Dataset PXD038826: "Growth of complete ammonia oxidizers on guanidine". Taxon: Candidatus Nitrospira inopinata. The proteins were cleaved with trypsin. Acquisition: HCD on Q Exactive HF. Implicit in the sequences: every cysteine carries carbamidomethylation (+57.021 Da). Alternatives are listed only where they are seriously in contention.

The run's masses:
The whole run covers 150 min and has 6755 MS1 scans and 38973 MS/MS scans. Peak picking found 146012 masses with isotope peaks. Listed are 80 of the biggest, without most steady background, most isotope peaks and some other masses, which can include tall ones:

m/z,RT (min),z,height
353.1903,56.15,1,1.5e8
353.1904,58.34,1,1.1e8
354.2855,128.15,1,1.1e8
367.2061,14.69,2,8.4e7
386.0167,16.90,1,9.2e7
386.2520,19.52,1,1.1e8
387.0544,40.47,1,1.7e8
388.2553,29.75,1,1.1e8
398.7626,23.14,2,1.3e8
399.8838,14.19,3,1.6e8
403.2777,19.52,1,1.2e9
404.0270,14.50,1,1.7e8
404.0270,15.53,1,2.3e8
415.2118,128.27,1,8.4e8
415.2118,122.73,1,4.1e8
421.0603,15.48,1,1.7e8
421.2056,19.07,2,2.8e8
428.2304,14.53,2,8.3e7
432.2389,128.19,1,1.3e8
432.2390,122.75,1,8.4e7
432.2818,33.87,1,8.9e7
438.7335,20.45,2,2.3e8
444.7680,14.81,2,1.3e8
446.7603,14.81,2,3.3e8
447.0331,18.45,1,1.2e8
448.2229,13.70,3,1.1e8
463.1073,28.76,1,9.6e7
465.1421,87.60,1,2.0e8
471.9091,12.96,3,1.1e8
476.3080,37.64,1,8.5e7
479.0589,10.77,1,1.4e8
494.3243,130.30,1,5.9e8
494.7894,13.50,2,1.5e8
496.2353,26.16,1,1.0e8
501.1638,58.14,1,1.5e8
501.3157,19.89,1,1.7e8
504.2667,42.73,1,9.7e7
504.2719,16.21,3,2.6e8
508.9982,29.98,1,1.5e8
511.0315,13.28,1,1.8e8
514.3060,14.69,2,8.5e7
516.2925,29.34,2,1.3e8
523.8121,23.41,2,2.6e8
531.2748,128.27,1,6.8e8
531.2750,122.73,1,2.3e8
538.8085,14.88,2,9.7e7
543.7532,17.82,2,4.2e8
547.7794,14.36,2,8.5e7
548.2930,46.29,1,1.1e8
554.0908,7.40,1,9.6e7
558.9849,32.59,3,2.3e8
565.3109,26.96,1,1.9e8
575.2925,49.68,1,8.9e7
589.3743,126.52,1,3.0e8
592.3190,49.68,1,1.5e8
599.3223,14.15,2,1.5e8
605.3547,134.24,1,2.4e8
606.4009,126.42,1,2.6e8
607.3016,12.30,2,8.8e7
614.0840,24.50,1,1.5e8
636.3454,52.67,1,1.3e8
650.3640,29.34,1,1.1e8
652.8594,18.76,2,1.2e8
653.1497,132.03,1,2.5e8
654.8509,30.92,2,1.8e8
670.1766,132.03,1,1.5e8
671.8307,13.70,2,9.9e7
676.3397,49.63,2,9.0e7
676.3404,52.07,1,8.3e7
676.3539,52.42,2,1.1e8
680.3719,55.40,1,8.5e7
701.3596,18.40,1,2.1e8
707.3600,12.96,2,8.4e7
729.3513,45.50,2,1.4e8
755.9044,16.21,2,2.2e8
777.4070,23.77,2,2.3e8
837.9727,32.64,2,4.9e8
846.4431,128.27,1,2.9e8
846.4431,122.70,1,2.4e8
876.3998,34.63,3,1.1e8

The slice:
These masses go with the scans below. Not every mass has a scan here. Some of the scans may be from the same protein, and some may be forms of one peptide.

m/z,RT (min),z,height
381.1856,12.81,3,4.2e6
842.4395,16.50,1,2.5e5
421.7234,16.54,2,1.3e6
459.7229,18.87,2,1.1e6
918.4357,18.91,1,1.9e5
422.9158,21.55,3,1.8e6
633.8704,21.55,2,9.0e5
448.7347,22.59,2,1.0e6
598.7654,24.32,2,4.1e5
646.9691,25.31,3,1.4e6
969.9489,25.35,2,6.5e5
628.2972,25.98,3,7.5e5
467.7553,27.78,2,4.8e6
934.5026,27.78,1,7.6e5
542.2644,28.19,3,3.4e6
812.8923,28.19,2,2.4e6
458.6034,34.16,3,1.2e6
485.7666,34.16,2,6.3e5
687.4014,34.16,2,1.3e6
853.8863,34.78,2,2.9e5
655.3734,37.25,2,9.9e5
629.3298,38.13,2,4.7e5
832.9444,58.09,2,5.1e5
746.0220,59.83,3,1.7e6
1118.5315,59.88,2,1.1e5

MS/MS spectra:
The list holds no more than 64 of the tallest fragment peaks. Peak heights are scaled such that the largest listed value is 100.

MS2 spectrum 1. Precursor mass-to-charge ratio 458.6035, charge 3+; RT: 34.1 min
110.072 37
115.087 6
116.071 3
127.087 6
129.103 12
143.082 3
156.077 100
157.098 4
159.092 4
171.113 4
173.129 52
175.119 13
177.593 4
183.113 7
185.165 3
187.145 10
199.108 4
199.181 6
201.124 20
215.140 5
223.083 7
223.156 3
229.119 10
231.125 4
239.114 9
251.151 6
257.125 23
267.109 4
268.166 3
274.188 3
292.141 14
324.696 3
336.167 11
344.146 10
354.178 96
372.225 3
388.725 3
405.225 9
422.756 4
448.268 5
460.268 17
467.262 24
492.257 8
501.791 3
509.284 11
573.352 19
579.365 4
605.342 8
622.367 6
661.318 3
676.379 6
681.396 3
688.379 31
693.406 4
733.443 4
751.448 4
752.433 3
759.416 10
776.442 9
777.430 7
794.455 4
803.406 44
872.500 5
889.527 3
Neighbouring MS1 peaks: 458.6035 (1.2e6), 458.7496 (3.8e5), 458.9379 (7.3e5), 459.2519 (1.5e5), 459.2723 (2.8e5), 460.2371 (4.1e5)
Best hit: SLK[+43.0058]HLATIIPTH (90%)
Source protein: Uncharacterized protein (NITINOP_1484, A0A0S4KVQ9, Candidatus Nitrospira)
Assignments:
156.077	y1
257.125	y2
354.178	y3
177.593	y3 2+
467.262	y4
681.396	y6
752.433	y7
501.791	y9 2+
201.124	b2
372.225	b3
509.284	b4
622.367	b5
693.406	b6
794.455	b7
239.114	y2-H2O
336.167	y3-H2O
183.113	b2-H2O
492.257	b4-NH3
605.342	b5-NH3
676.379	b6-NH3
776.442	b7-H2O
777.430	b7-NH3
388.725	b7-H2O 2+
889.527	b8-H2O
173.129	a2
171.113	int. PT-CO
187.145	int. TI-CO
199.108	int. PT
215.140	int. TI
223.156	int. HL-CO
251.151	int. HL
110.072	imm(H)

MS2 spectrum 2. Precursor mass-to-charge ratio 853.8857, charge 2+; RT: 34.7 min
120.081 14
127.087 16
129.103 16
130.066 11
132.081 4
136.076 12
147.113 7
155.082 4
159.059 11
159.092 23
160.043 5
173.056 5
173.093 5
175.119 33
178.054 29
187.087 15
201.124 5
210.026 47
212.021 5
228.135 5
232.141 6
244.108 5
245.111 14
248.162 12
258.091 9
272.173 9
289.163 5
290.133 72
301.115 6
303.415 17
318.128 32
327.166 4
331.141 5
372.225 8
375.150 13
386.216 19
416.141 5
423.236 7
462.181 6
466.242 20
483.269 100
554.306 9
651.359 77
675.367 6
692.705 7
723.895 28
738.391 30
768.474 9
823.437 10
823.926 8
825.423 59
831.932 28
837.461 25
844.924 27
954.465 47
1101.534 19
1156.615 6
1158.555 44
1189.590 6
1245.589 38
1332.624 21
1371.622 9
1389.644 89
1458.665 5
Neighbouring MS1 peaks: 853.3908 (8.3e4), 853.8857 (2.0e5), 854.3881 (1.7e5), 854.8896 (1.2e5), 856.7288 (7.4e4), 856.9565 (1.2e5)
Best hit: MWGSSGFESSPAPPGGR (99%)
Source protein: Uncharacterized protein (NITINOP_2434, A0A0S4KW47, Candidatus Nitrospira)
Assignments:
175.119	y1
232.141	y2
289.163	y3
386.216	y4
483.269	y5
554.306	y6
651.359	y7
738.391	y8
825.423	y9
954.465	y10
1101.534	y11
1158.555	y12
1245.589	y13
1332.624	y14
1389.644	y15
318.128	b2
375.150	b3
462.181	b4
466.242	y5-NH3
1371.622	y15-H2O
290.133	a2
127.087	int. PG-CO
155.082	int. PG
244.108	int. WG
331.141	int. WGS
120.081	imm(F)
159.092	imm(W)

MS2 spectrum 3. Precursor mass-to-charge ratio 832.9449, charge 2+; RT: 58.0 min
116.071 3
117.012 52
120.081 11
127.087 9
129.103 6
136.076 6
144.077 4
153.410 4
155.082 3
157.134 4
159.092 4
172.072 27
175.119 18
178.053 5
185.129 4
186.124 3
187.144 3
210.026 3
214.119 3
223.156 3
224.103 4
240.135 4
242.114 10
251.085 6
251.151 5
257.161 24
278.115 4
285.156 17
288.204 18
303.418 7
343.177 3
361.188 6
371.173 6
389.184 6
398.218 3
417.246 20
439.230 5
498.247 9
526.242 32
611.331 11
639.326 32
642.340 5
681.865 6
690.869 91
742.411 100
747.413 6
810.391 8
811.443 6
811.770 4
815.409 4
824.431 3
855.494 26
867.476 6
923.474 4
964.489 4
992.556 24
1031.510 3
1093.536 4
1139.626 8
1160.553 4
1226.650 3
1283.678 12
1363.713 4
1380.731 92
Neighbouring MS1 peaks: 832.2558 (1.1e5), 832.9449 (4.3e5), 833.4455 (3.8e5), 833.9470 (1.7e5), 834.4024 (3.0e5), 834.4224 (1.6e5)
Best hit: [+43.0058]-GAIPGSFHIPLDELR (85%)
Source protein: Multifunctional NAD(FAD)-dependent oxidoreductase/hodanese domain-/SirA-like redox domain/Peroxiredoxin domain-containing protein (NITINOP_0623, A0A0S4KR04, Candidatus Nitrospira)
Assignments:
175.119	y1
288.204	y2
417.246	y3
742.411	y6
855.494	y7
992.556	y8
1139.626	y9
1226.650	y10
1283.678	y11
642.340	y11 2+
1380.731	y12
690.869	y12 2+
747.413	y13 2+
172.072	b2
285.156	b3
439.230	b5
810.391	b8
923.474	b9
1363.713	y12-NH3
681.865	y12-H2O 2+
144.077	a2
257.161	a3
824.431	precursor-NH3 2+
127.087	int. PG-CO
155.082	int. PG
157.134	int. AI-CO
185.129	int. AI
223.156	int. HI-CO
224.103	int. PGS-H2O
242.114	int. PGS
251.151	int. HI
389.184	int. PGSF
398.218	int. FHI
526.242	int. PGSFH
639.326	int. PGSFHI
120.081	imm(F)

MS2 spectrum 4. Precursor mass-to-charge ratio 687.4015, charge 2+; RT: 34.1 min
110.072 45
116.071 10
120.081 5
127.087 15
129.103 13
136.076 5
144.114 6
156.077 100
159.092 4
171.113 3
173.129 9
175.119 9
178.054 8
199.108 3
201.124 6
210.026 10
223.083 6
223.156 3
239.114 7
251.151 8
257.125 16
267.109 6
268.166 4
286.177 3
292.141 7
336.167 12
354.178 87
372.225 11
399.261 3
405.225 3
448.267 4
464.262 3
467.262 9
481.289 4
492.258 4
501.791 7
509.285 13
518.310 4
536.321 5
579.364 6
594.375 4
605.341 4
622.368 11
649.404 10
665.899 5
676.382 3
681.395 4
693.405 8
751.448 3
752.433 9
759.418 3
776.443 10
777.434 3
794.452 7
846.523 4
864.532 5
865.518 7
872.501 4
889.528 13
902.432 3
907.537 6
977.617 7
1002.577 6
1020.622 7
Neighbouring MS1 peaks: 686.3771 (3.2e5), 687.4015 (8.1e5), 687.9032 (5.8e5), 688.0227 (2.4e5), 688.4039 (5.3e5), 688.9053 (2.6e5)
Same neutral mass as scan 1, at another charge and at about the same time. Shared peaks include that scan's b7, y1, y2, y3, y4, y6, y7 and y9 2+.
Best hit: SLK[+43.0058]HLATIIPTH (85%)
Source protein: Uncharacterized protein (NITINOP_1484, A0A0S4KVQ9, Candidatus Nitrospira)
Assignments:
156.077	y1
257.125	y2
354.178	y3
467.262	y4
681.395	y6
752.433	y7
865.518	y8
1002.577	y9
501.791	y9 2+
201.124	b2
372.225	b3
509.285	b4
622.368	b5
693.405	b6
794.452	b7
907.537	b8
1020.622	b9
239.114	y2-H2O
336.167	y3-H2O
492.258	b4-NH3
605.341	b5-NH3
676.382	b6-NH3
776.443	b7-H2O
777.434	b7-NH3
889.528	b8-H2O
173.129	a2
481.289	a4
594.375	a5
171.113	int. PT-CO
199.108	int. PT
223.156	int. HL-CO
251.151	int. HL
268.166	int. LAT-H2O
286.177	int. LAT
399.261	int. LATI
110.072	imm(H)

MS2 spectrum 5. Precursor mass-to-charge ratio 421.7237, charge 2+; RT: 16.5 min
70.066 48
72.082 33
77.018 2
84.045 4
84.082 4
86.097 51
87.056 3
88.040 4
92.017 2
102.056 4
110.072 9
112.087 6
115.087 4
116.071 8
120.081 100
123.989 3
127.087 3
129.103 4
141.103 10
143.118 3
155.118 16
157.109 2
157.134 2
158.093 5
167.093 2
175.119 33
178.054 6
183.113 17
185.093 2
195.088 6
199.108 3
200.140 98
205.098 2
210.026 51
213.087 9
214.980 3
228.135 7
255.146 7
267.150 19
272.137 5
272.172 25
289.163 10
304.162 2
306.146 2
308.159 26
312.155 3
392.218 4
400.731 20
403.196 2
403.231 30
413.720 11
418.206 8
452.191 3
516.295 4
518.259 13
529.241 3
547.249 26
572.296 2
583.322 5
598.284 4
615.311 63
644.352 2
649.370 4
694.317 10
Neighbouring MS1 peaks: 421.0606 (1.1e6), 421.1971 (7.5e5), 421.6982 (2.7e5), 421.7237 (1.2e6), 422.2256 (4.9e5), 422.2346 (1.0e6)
Best hit: NIPDVER (85%)
Source protein: Multifunctional NAD(FAD)-dependent oxidoreductase/hodanese domain-/SirA-like redox domain/Peroxiredoxin domain-containing protein (NITINOP_0623, A0A0S4KR04, Candidatus Nitrospira)
Assignments:
175.119	y1
304.162	y2
403.231	y3
518.259	y4
615.311	y5
308.159	y5 2+
228.135	b2
157.109	y1-H2O
158.093	y1-NH3
598.284	y5-NH3
87.056	a1
200.140	a2
185.093	int. PD-CO
213.087	int. PD
312.155	int. PDV
70.066	imm(P)
72.082	imm(V)
84.045	imm(E-H2O)
86.097	imm(L/I)
88.040	imm(D)
102.056	imm(E)
112.087	imm(R-NH3)

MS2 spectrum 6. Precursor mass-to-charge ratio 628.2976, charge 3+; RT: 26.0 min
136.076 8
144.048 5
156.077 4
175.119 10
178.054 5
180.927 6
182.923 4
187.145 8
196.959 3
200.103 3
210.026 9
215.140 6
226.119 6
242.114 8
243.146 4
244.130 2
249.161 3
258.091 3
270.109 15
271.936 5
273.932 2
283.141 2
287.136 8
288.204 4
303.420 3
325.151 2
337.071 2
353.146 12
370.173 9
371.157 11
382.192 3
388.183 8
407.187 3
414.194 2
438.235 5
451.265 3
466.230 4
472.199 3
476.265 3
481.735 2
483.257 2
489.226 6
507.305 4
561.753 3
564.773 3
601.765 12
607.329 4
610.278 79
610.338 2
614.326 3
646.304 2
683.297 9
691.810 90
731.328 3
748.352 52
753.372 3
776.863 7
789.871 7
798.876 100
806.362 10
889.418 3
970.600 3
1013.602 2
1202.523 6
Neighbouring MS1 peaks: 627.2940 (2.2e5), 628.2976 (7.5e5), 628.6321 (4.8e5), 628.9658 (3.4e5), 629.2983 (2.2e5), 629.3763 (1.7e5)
Best hit: DK[+43.0058]TIYPCRGPYPCGR (80%) / [+43.0058]-DKTIYPCRGPYPCGR (10%)
Source protein: Uncharacterized protein (NITINOP_2434, A0A0S4KW47, Candidatus Nitrospira)
Assignments for the first candidate:
175.119	y1
489.226	y4
806.362	y7
481.735	y8 2+
561.753	y9 2+
610.278	y10 2+
691.810	y11 2+
748.352	y12 2+
798.876	y13 2+
287.136	b2
388.183	b3
472.199	y4-NH3
1202.523	y10-NH3
601.765	y10-NH3 2+
683.297	y11-NH3 2+
789.871	y13-H2O 2+
270.109	b2-NH3
370.173	b3-H2O
371.157	b3-NH3
483.257	b4-H2O
187.145	int. TI-CO
215.140	int. TI
258.091	int. PC
414.194	int. PCR
731.328	int. PCRGPY
136.076	imm(Y)

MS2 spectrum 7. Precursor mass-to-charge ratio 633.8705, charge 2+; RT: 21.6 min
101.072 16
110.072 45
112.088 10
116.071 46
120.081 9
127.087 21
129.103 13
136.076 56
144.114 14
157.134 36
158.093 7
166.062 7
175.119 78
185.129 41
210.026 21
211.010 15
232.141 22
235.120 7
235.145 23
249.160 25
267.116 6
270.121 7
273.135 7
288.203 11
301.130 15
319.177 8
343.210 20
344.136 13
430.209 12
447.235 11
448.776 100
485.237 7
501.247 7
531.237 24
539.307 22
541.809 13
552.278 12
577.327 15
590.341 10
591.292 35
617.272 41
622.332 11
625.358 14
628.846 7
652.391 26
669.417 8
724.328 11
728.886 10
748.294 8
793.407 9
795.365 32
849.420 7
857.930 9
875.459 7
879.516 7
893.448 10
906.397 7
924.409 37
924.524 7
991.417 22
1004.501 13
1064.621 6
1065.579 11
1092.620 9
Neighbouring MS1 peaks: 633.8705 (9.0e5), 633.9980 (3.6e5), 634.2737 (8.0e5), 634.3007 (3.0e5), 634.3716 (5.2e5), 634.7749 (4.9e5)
Best hit: IAADNILGRPAR (98%)
Source protein: Multifunctional NAD(FAD)-dependent oxidoreductase/hodanese domain-/SirA-like redox domain/Peroxiredoxin domain-containing protein (NITINOP_0623, A0A0S4KR04, Candidatus Nitrospira)
Assignments:
175.119	y1
343.210	y3
669.417	y6
448.776	y8 2+
541.809	y10 2+
577.327	y11 2+
185.129	b2
485.237	b5
924.524	b9
1092.620	b11
158.093	y1-NH3
539.307	y5-NH3
652.391	y6-NH3
879.516	y8-NH3
1065.579	y10-NH3
157.134	a2
1064.621	a11
625.358	precursor-NH3 2+
112.088	imm(R-NH3)

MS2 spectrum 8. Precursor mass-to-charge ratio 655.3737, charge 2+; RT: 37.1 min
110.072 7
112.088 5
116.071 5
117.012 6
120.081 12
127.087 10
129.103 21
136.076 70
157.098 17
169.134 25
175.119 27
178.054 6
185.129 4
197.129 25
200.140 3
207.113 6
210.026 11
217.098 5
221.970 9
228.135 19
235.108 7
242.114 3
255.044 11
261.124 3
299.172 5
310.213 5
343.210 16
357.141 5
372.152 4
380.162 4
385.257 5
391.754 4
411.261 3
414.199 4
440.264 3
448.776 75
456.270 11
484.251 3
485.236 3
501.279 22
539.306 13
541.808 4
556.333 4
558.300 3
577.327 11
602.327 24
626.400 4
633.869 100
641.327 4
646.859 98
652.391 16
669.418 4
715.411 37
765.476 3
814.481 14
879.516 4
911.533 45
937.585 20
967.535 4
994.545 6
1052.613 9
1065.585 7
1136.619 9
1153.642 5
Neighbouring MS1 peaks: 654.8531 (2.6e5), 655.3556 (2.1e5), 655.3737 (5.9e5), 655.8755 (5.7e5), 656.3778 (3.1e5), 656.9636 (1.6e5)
Against scan 7, this peptide measures about 43.01 Da heavier. The peaks in common include that scan's y1, y3, y6, y8 2+, y10 2+ and y11 2+. Moved by the same mass: that scan's b2 to 228.135, b9 to 967.535.
Best hit: [+43.0058]-IAADNILGRPAR (85%)
Source protein: Multifunctional NAD(FAD)-dependent oxidoreductase/hodanese domain-/SirA-like redox domain/Peroxiredoxin domain-containing protein (NITINOP_0623, A0A0S4KR04, Candidatus Nitrospira)
Assignments:
175.119	y1
343.210	y3
556.333	y5
669.418	y6
391.754	y7 2+
448.776	y8 2+
541.808	y10 2+
1153.642	y11
577.327	y11 2+
157.098	b1
228.135	b2
299.172	b3
414.199	b4
641.327	b6
967.535	b9
539.306	y5-NH3
652.391	y6-NH3
765.476	y7-NH3
879.516	y8-NH3
440.264	y8-NH3 2+
994.545	y9-NH3
1065.585	y10-NH3
1136.619	y11-NH3
129.103	a1
200.140	a2
646.859	precursor-NH3 2+
372.152	int. AADN
112.088	imm(R-NH3)

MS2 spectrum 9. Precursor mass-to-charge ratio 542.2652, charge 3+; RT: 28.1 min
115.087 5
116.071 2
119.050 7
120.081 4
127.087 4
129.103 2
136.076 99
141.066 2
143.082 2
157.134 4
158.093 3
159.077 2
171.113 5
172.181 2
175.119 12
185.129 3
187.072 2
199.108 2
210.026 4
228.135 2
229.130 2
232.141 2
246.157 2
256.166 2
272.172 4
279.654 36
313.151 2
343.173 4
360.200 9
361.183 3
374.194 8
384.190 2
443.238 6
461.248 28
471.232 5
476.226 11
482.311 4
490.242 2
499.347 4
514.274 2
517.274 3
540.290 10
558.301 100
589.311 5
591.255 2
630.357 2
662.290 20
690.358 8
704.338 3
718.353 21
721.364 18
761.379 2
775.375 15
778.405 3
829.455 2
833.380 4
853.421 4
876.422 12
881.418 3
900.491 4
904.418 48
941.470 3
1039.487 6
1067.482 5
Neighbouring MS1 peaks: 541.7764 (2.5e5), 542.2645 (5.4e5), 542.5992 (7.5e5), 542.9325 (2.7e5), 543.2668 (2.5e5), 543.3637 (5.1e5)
Best hit: ADFRGDLEYPTNAR (99%)
Source protein: Uncharacterized protein (NITINOP_2434, A0A0S4KW47, Candidatus Nitrospira)
Assignments:
175.119	y1
246.157	y2
360.200	y3
461.248	y4
558.301	y5
279.654	y5 2+
721.364	y6
361.183	y6 2+
187.072	b2
490.242	b4
662.290	b6
775.375	b7
904.418	b8
1067.482	b9
158.093	y1-NH3
229.130	y2-NH3
343.173	y3-NH3
443.238	y4-H2O
540.290	y5-H2O
704.338	y6-NH3
833.380	y7-NH3
159.077	a2
876.422	a8
1039.487	a9
171.113	int. PT-CO
199.108	int. PT
313.151	int. PTN
384.190	int. PTNA
476.226	int. DFRG
120.081	imm(F)
136.076	imm(Y)

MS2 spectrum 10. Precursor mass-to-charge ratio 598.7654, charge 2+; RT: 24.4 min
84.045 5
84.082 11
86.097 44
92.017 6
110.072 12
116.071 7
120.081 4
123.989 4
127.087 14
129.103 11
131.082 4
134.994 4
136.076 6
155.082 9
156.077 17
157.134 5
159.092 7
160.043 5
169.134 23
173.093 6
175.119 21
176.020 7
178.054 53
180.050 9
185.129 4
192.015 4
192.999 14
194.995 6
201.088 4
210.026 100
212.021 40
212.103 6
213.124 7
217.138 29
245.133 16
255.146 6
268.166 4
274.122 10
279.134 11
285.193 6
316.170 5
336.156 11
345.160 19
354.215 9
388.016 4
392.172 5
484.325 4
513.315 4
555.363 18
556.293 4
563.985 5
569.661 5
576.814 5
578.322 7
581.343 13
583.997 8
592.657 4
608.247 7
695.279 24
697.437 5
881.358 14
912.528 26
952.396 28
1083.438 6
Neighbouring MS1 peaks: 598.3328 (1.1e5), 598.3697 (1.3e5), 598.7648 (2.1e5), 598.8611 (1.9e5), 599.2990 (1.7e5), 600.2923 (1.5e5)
Best hit: IMAWSSECGR (99%)
Source protein: Multifunctional NAD(FAD)-dependent oxidoreductase/hodanese domain-/SirA-like redox domain/Peroxiredoxin domain-containing protein (NITINOP_0623, A0A0S4KR04, Candidatus Nitrospira)
Assignments:
175.119	y1
392.172	y3
608.247	y5
695.279	y6
881.358	y7
952.396	y8
1083.438	y9
245.133	b2
316.170	b3
217.138	a2
84.045	imm(E-H2O)
86.097	imm(L/I)
159.092	imm(W)

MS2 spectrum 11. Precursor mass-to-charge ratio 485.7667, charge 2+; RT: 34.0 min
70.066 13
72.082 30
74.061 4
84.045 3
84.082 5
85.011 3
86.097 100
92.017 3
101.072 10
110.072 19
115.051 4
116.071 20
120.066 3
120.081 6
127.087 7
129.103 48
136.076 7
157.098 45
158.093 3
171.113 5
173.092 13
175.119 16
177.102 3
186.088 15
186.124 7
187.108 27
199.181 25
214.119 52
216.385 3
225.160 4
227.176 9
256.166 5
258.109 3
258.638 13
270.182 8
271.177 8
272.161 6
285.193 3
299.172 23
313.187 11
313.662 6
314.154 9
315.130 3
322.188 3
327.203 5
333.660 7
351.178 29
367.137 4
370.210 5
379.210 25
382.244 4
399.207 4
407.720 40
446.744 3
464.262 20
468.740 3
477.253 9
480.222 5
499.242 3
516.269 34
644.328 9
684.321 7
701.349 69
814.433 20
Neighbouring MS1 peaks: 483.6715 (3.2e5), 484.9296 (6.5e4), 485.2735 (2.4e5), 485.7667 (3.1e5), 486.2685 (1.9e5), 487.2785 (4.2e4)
Best hit: [+43.0058]-LLGQHGFR (90%)
Source protein: Multifunctional NAD(FAD)-dependent oxidoreductase/hodanese domain-/SirA-like redox domain/Peroxiredoxin domain-containing protein (NITINOP_0623, A0A0S4KR04, Candidatus Nitrospira)
Assignments:
175.119	y1
322.188	y2
379.210	y3
516.269	y4
258.638	y4 2+
644.328	y5
701.349	y6
351.178	y6 2+
814.433	y7
407.720	y7 2+
157.098	b1
270.182	b2
327.203	b3
158.093	y1-NH3
499.242	y4-NH3
314.154	y5-NH3 2+
684.321	y6-NH3
399.207	y7-NH3 2+
129.103	a1
477.253	precursor-NH3 2+
171.113	int. LG
186.088	int. GQ
299.172	int. LGQ
84.045	imm(Q-NH3)
86.097	imm(L/I)
101.072	imm(Q)
110.072	imm(H)
120.081	imm(F)

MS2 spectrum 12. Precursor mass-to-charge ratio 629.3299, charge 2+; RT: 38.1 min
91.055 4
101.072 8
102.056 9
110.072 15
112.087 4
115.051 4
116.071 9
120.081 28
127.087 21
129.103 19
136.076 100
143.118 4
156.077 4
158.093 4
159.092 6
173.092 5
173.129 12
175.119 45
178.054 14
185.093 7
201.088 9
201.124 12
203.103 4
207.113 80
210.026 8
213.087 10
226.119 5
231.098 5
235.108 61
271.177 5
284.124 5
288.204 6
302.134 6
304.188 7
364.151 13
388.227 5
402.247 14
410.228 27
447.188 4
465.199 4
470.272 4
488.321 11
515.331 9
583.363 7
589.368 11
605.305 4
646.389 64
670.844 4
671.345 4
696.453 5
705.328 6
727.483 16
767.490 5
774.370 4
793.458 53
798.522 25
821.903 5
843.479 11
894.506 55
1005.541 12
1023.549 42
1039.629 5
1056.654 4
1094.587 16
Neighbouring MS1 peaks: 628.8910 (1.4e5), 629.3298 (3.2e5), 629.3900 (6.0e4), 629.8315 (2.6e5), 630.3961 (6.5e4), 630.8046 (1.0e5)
Best hit: YAETFGTSILR (99%)
Source protein: Multifunctional NAD(FAD)-dependent oxidoreductase/hodanese domain-/SirA-like redox domain/Peroxiredoxin domain-containing protein (NITINOP_0623, A0A0S4KR04, Candidatus Nitrospira)
Assignments:
175.119	y1
288.204	y2
488.321	y4
589.368	y5
646.389	y6
793.458	y7
894.506	y8
1023.549	y9
1094.587	y10
235.108	b2
364.151	b3
465.199	b4
158.093	y1-NH3
271.177	y2-NH3
388.227	y7-H2O 2+
1005.541	y9-H2O
447.188	b4-H2O
207.113	a2
173.092	int. AE-CO
173.129	int. SI-CO
201.088	int. AE
201.124	int. SI
203.103	int. ET-CO
213.087	int. ET-H2O
231.098	int. ET
284.124	int. AET-H2O
302.134	int. AET
102.056	imm(E)
112.087	imm(R-NH3)
120.081	imm(F)
136.076	imm(Y)

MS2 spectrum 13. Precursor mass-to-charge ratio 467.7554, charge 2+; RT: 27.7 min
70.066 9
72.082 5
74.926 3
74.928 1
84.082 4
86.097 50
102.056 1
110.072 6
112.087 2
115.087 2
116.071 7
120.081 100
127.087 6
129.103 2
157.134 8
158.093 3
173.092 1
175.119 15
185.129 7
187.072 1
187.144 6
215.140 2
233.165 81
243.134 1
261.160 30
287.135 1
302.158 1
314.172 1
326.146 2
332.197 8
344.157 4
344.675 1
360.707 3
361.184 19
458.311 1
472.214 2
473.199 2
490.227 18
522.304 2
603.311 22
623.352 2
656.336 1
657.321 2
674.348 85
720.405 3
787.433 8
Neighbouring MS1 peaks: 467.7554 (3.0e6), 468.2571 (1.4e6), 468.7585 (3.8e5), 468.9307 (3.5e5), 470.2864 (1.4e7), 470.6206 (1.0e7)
Best hit: FLALEGER (99%)
Source protein: Uncharacterized protein (NITINOP_2434, A0A0S4KW47, Candidatus Nitrospira)
Assignments:
175.119	y1
361.184	y3
490.227	y4
603.311	y5
302.158	y5 2+
674.348	y6
787.433	y7
261.160	b2
332.197	b3
158.093	y1-NH3
287.135	y2-NH3
344.157	y3-NH3
472.214	y4-H2O
473.199	y4-NH3
656.336	y6-H2O
657.321	y6-NH3
233.165	a2
157.134	int. LA-CO
185.129	int. LA
187.072	int. EG
215.140	int. LE-CO
243.134	int. LE
314.172	int. ALE
86.097	imm(L/I)
102.056	imm(E)
112.087	imm(R-NH3)
120.081	imm(F)

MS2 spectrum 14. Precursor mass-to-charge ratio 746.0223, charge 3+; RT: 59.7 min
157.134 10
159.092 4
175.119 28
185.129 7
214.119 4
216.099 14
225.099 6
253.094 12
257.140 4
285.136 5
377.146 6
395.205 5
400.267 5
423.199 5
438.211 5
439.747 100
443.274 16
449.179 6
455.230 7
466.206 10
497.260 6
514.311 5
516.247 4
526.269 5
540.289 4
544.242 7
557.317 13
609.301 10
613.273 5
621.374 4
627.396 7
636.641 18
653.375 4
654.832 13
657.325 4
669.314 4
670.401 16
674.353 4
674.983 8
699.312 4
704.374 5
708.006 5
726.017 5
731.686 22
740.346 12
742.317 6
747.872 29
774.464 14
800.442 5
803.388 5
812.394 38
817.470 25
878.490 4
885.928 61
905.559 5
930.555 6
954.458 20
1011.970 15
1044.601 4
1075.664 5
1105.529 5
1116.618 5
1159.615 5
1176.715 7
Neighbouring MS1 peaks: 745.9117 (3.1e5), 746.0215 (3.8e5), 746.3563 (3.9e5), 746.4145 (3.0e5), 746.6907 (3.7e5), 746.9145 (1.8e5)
Best hit: [+43.0058]-AVDHFEWSVEDIRSFAER (85%)
Source protein: Uncharacterized protein (NITINOP_1484, A0A0S4KVQ9, Candidatus Nitrospira)
Assignments:
175.119	y1
609.301	y5
878.490	y7
439.747	y7 2+
497.260	y8 2+
654.832	y11 2+
747.872	y12 2+
812.394	y13 2+
885.928	y14 2+
954.458	y15 2+
636.641	y15 3+
1011.970	y16 2+
674.983	y16 3+
708.006	y17 3+
214.119	b2
466.206	b4
613.273	b5
742.317	b6
1105.529	y9-NH3
803.388	y13-H2O 2+
438.211	a4
740.346	precursor-NH3 3+
225.099	int. DH-CO
253.094	int. DH
257.140	int. HF-CO
285.136	int. HF
159.092	imm(W)

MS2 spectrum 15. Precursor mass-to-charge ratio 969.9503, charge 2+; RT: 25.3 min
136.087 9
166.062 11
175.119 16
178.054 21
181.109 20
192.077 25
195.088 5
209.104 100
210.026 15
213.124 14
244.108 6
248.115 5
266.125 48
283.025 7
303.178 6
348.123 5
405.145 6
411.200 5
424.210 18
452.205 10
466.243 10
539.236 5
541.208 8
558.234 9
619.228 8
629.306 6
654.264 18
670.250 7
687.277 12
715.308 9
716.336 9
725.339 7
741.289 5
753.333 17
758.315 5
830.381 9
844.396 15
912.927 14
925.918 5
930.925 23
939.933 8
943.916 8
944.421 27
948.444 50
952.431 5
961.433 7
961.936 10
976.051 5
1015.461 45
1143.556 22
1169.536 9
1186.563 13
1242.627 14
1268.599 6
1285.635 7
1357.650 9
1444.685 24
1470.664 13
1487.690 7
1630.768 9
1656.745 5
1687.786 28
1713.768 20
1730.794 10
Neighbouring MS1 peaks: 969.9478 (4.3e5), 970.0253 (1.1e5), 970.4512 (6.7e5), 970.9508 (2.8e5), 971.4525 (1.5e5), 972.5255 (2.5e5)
Best hit: AHGWSDVK[+43.0058]ANNSYYQR (90%)
Source protein: Uncharacterized protein (NITINOP_2434, A0A0S4KW47, Candidatus Nitrospira)
Assignments:
175.119	y1
303.178	y2
466.243	y3
629.306	y4
716.336	y5
830.381	y6
944.421	y7
1015.461	y8
1186.563	y9
1285.635	y10
1487.690	y12
1730.794	y14
209.104	b2
266.125	b3
452.205	b4
539.236	b5
654.264	b6
753.333	b7
1169.536	y9-NH3
1268.599	y10-NH3
1470.664	y12-NH3
1656.745	y13-NH3
1713.768	y14-NH3
925.918	y15-NH3 2+
248.115	b3-H2O
181.109	a2
424.210	a4
725.339	a7
961.433	precursor-NH3 2+
195.088	int. HG
244.108	int. GW
961.936	precursor-NH3 2+ M+1

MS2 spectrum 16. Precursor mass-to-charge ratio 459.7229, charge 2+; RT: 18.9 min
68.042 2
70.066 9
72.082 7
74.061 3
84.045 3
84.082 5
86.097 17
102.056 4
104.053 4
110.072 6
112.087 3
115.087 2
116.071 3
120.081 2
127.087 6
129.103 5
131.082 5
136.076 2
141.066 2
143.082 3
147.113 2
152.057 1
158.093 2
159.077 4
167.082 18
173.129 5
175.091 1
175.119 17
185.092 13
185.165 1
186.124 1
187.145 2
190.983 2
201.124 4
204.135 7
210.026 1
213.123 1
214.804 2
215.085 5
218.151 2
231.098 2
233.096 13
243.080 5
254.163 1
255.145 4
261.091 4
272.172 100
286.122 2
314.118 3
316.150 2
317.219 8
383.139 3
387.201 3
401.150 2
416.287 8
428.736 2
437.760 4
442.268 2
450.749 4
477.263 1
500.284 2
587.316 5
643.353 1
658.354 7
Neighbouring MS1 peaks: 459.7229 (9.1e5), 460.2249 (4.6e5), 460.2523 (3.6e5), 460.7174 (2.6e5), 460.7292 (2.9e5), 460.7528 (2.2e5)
Best hit: EMASLDPR (99%)
Source protein: Multifunctional NAD(FAD)-dependent oxidoreductase/hodanese domain-/SirA-like redox domain/Peroxiredoxin domain-containing protein (NITINOP_0623, A0A0S4KR04, Candidatus Nitrospira)
Assignments:
175.119	y1
272.172	y2
387.201	y3
500.284	y4
587.316	y5
658.354	y6
261.091	b2
158.093	y1-NH3
254.163	y2-H2O
255.145	y2-NH3
243.080	b2-H2O
314.118	b3-H2O
401.150	b4-H2O
102.056	a1
233.096	a2
131.082	int. AS-CO
141.066	int. AS-H2O
159.077	int. AS
173.129	int. SL-CO
201.124	int. SL
316.150	int. SLD
70.066	imm(P)
84.045	imm(E-H2O)
86.097	imm(L/I)
104.053	imm(M)
112.087	imm(R-NH3)

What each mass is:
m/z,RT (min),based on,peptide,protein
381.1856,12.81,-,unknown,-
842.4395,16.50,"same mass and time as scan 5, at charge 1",NIPDVER,Multifunctional NAD(FAD)-dependent oxidoreductase/hodanese domain-/SirA-like redox domain/Peroxiredoxin domain-containing protein (A0A0S4KR04)
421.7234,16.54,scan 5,NIPDVER,Multifunctional NAD(FAD)-dependent oxidoreductase/hodanese domain-/SirA-like redox domain/Peroxiredoxin domain-containing protein (A0A0S4KR04)
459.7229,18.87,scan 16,EMASLDPR,Multifunctional NAD(FAD)-dependent oxidoreductase/hodanese domain-/SirA-like redox domain/Peroxiredoxin domain-containing protein (A0A0S4KR04)
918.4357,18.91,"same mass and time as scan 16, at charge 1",EMASLDPR,Multifunctional NAD(FAD)-dependent oxidoreductase/hodanese domain-/SirA-like redox domain/Peroxiredoxin domain-containing protein (A0A0S4KR04)
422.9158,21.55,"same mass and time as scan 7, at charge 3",IAADNILGRPAR,Multifunctional NAD(FAD)-dependent oxidoreductase/hodanese domain-/SirA-like redox domain/Peroxiredoxin domain-containing protein (A0A0S4KR04)
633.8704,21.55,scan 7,IAADNILGRPAR,Multifunctional NAD(FAD)-dependent oxidoreductase/hodanese domain-/SirA-like redox domain/Peroxiredoxin domain-containing protein (A0A0S4KR04)
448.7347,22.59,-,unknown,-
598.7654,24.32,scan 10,IMAWSSECGR,Multifunctional NAD(FAD)-dependent oxidoreductase/hodanese domain-/SirA-like redox domain/Peroxiredoxin domain-containing protein (A0A0S4KR04)
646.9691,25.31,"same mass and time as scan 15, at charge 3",AHGWSDVK[+43.0058]ANNSYYQR,Uncharacterized protein (A0A0S4KW47)
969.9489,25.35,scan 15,AHGWSDVK[+43.0058]ANNSYYQR,Uncharacterized protein (A0A0S4KW47)
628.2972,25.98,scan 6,DK[+43.0058]TIYPCRGPYPCGR (site uncertain),Uncharacterized protein (A0A0S4KW47)
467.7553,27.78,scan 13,FLALEGER,Uncharacterized protein (A0A0S4KW47)
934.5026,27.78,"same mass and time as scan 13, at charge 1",FLALEGER,Uncharacterized protein (A0A0S4KW47)
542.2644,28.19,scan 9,ADFRGDLEYPTNAR,Uncharacterized protein (A0A0S4KW47)
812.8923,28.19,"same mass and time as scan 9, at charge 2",ADFRGDLEYPTNAR,Uncharacterized protein (A0A0S4KW47)
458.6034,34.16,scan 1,SLK[+43.0058]HLATIIPTH,Uncharacterized protein (A0A0S4KVQ9)
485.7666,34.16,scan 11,[+43.0058]-LLGQHGFR,Multifunctional NAD(FAD)-dependent oxidoreductase/hodanese domain-/SirA-like redox domain/Peroxiredoxin domain-containing protein (A0A0S4KR04)
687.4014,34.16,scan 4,SLK[+43.0058]HLATIIPTH,Uncharacterized protein (A0A0S4KVQ9)
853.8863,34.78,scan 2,MWGSSGFESSPAPPGGR,Uncharacterized protein (A0A0S4KW47)
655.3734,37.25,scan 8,[+43.0058]-IAADNILGRPAR,Multifunctional NAD(FAD)-dependent oxidoreductase/hodanese domain-/SirA-like redox domain/Peroxiredoxin domain-containing protein (A0A0S4KR04)
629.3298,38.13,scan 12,YAETFGTSILR,Multifunctional NAD(FAD)-dependent oxidoreductase/hodanese domain-/SirA-like redox domain/Peroxiredoxin domain-containing protein (A0A0S4KR04)
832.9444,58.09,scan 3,[+43.0058]-GAIPGSFHIPLDELR,Multifunctional NAD(FAD)-dependent oxidoreductase/hodanese domain-/SirA-like redox domain/Peroxiredoxin domain-containing protein (A0A0S4KR04)
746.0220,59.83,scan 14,[+43.0058]-AVDHFEWSVEDIRSFAER,Uncharacterized protein (A0A0S4KVQ9)
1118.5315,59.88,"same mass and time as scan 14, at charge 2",[+43.0058]-AVDHFEWSVEDIRSFAER,Uncharacterized protein (A0A0S4KVQ9)

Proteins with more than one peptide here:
- Scans 1, 4 and 14: 2 peptides of Uncharacterized protein (NITINOP_1484, A0A0S4KVQ9, Candidatus Nitrospira). These scans cover residues 303-320 and 323-334 of its 334 residues.
- Scans 2, 6, 9, 13 and 15: 5 peptides of Uncharacterized protein (NITINOP_2434, A0A0S4KW47, Candidatus Nitrospira). These scans cover residues 27-42, 118-132 and 140-178 of its 279 residues.
- Scans 3, 5, 7, 8, 10, 11, 12 and 16: 7 peptides of Multifunctional NAD(FAD)-dependent oxidoreductase/hodanese domain-/SirA-like redox domain/Peroxiredoxin domain-containing protein (NITINOP_0623, A0A0S4KR04, Candidatus Nitrospira). These scans cover residues 136-152, 317-339, 466-473, 489-503 and 531-538 of its 555 residues.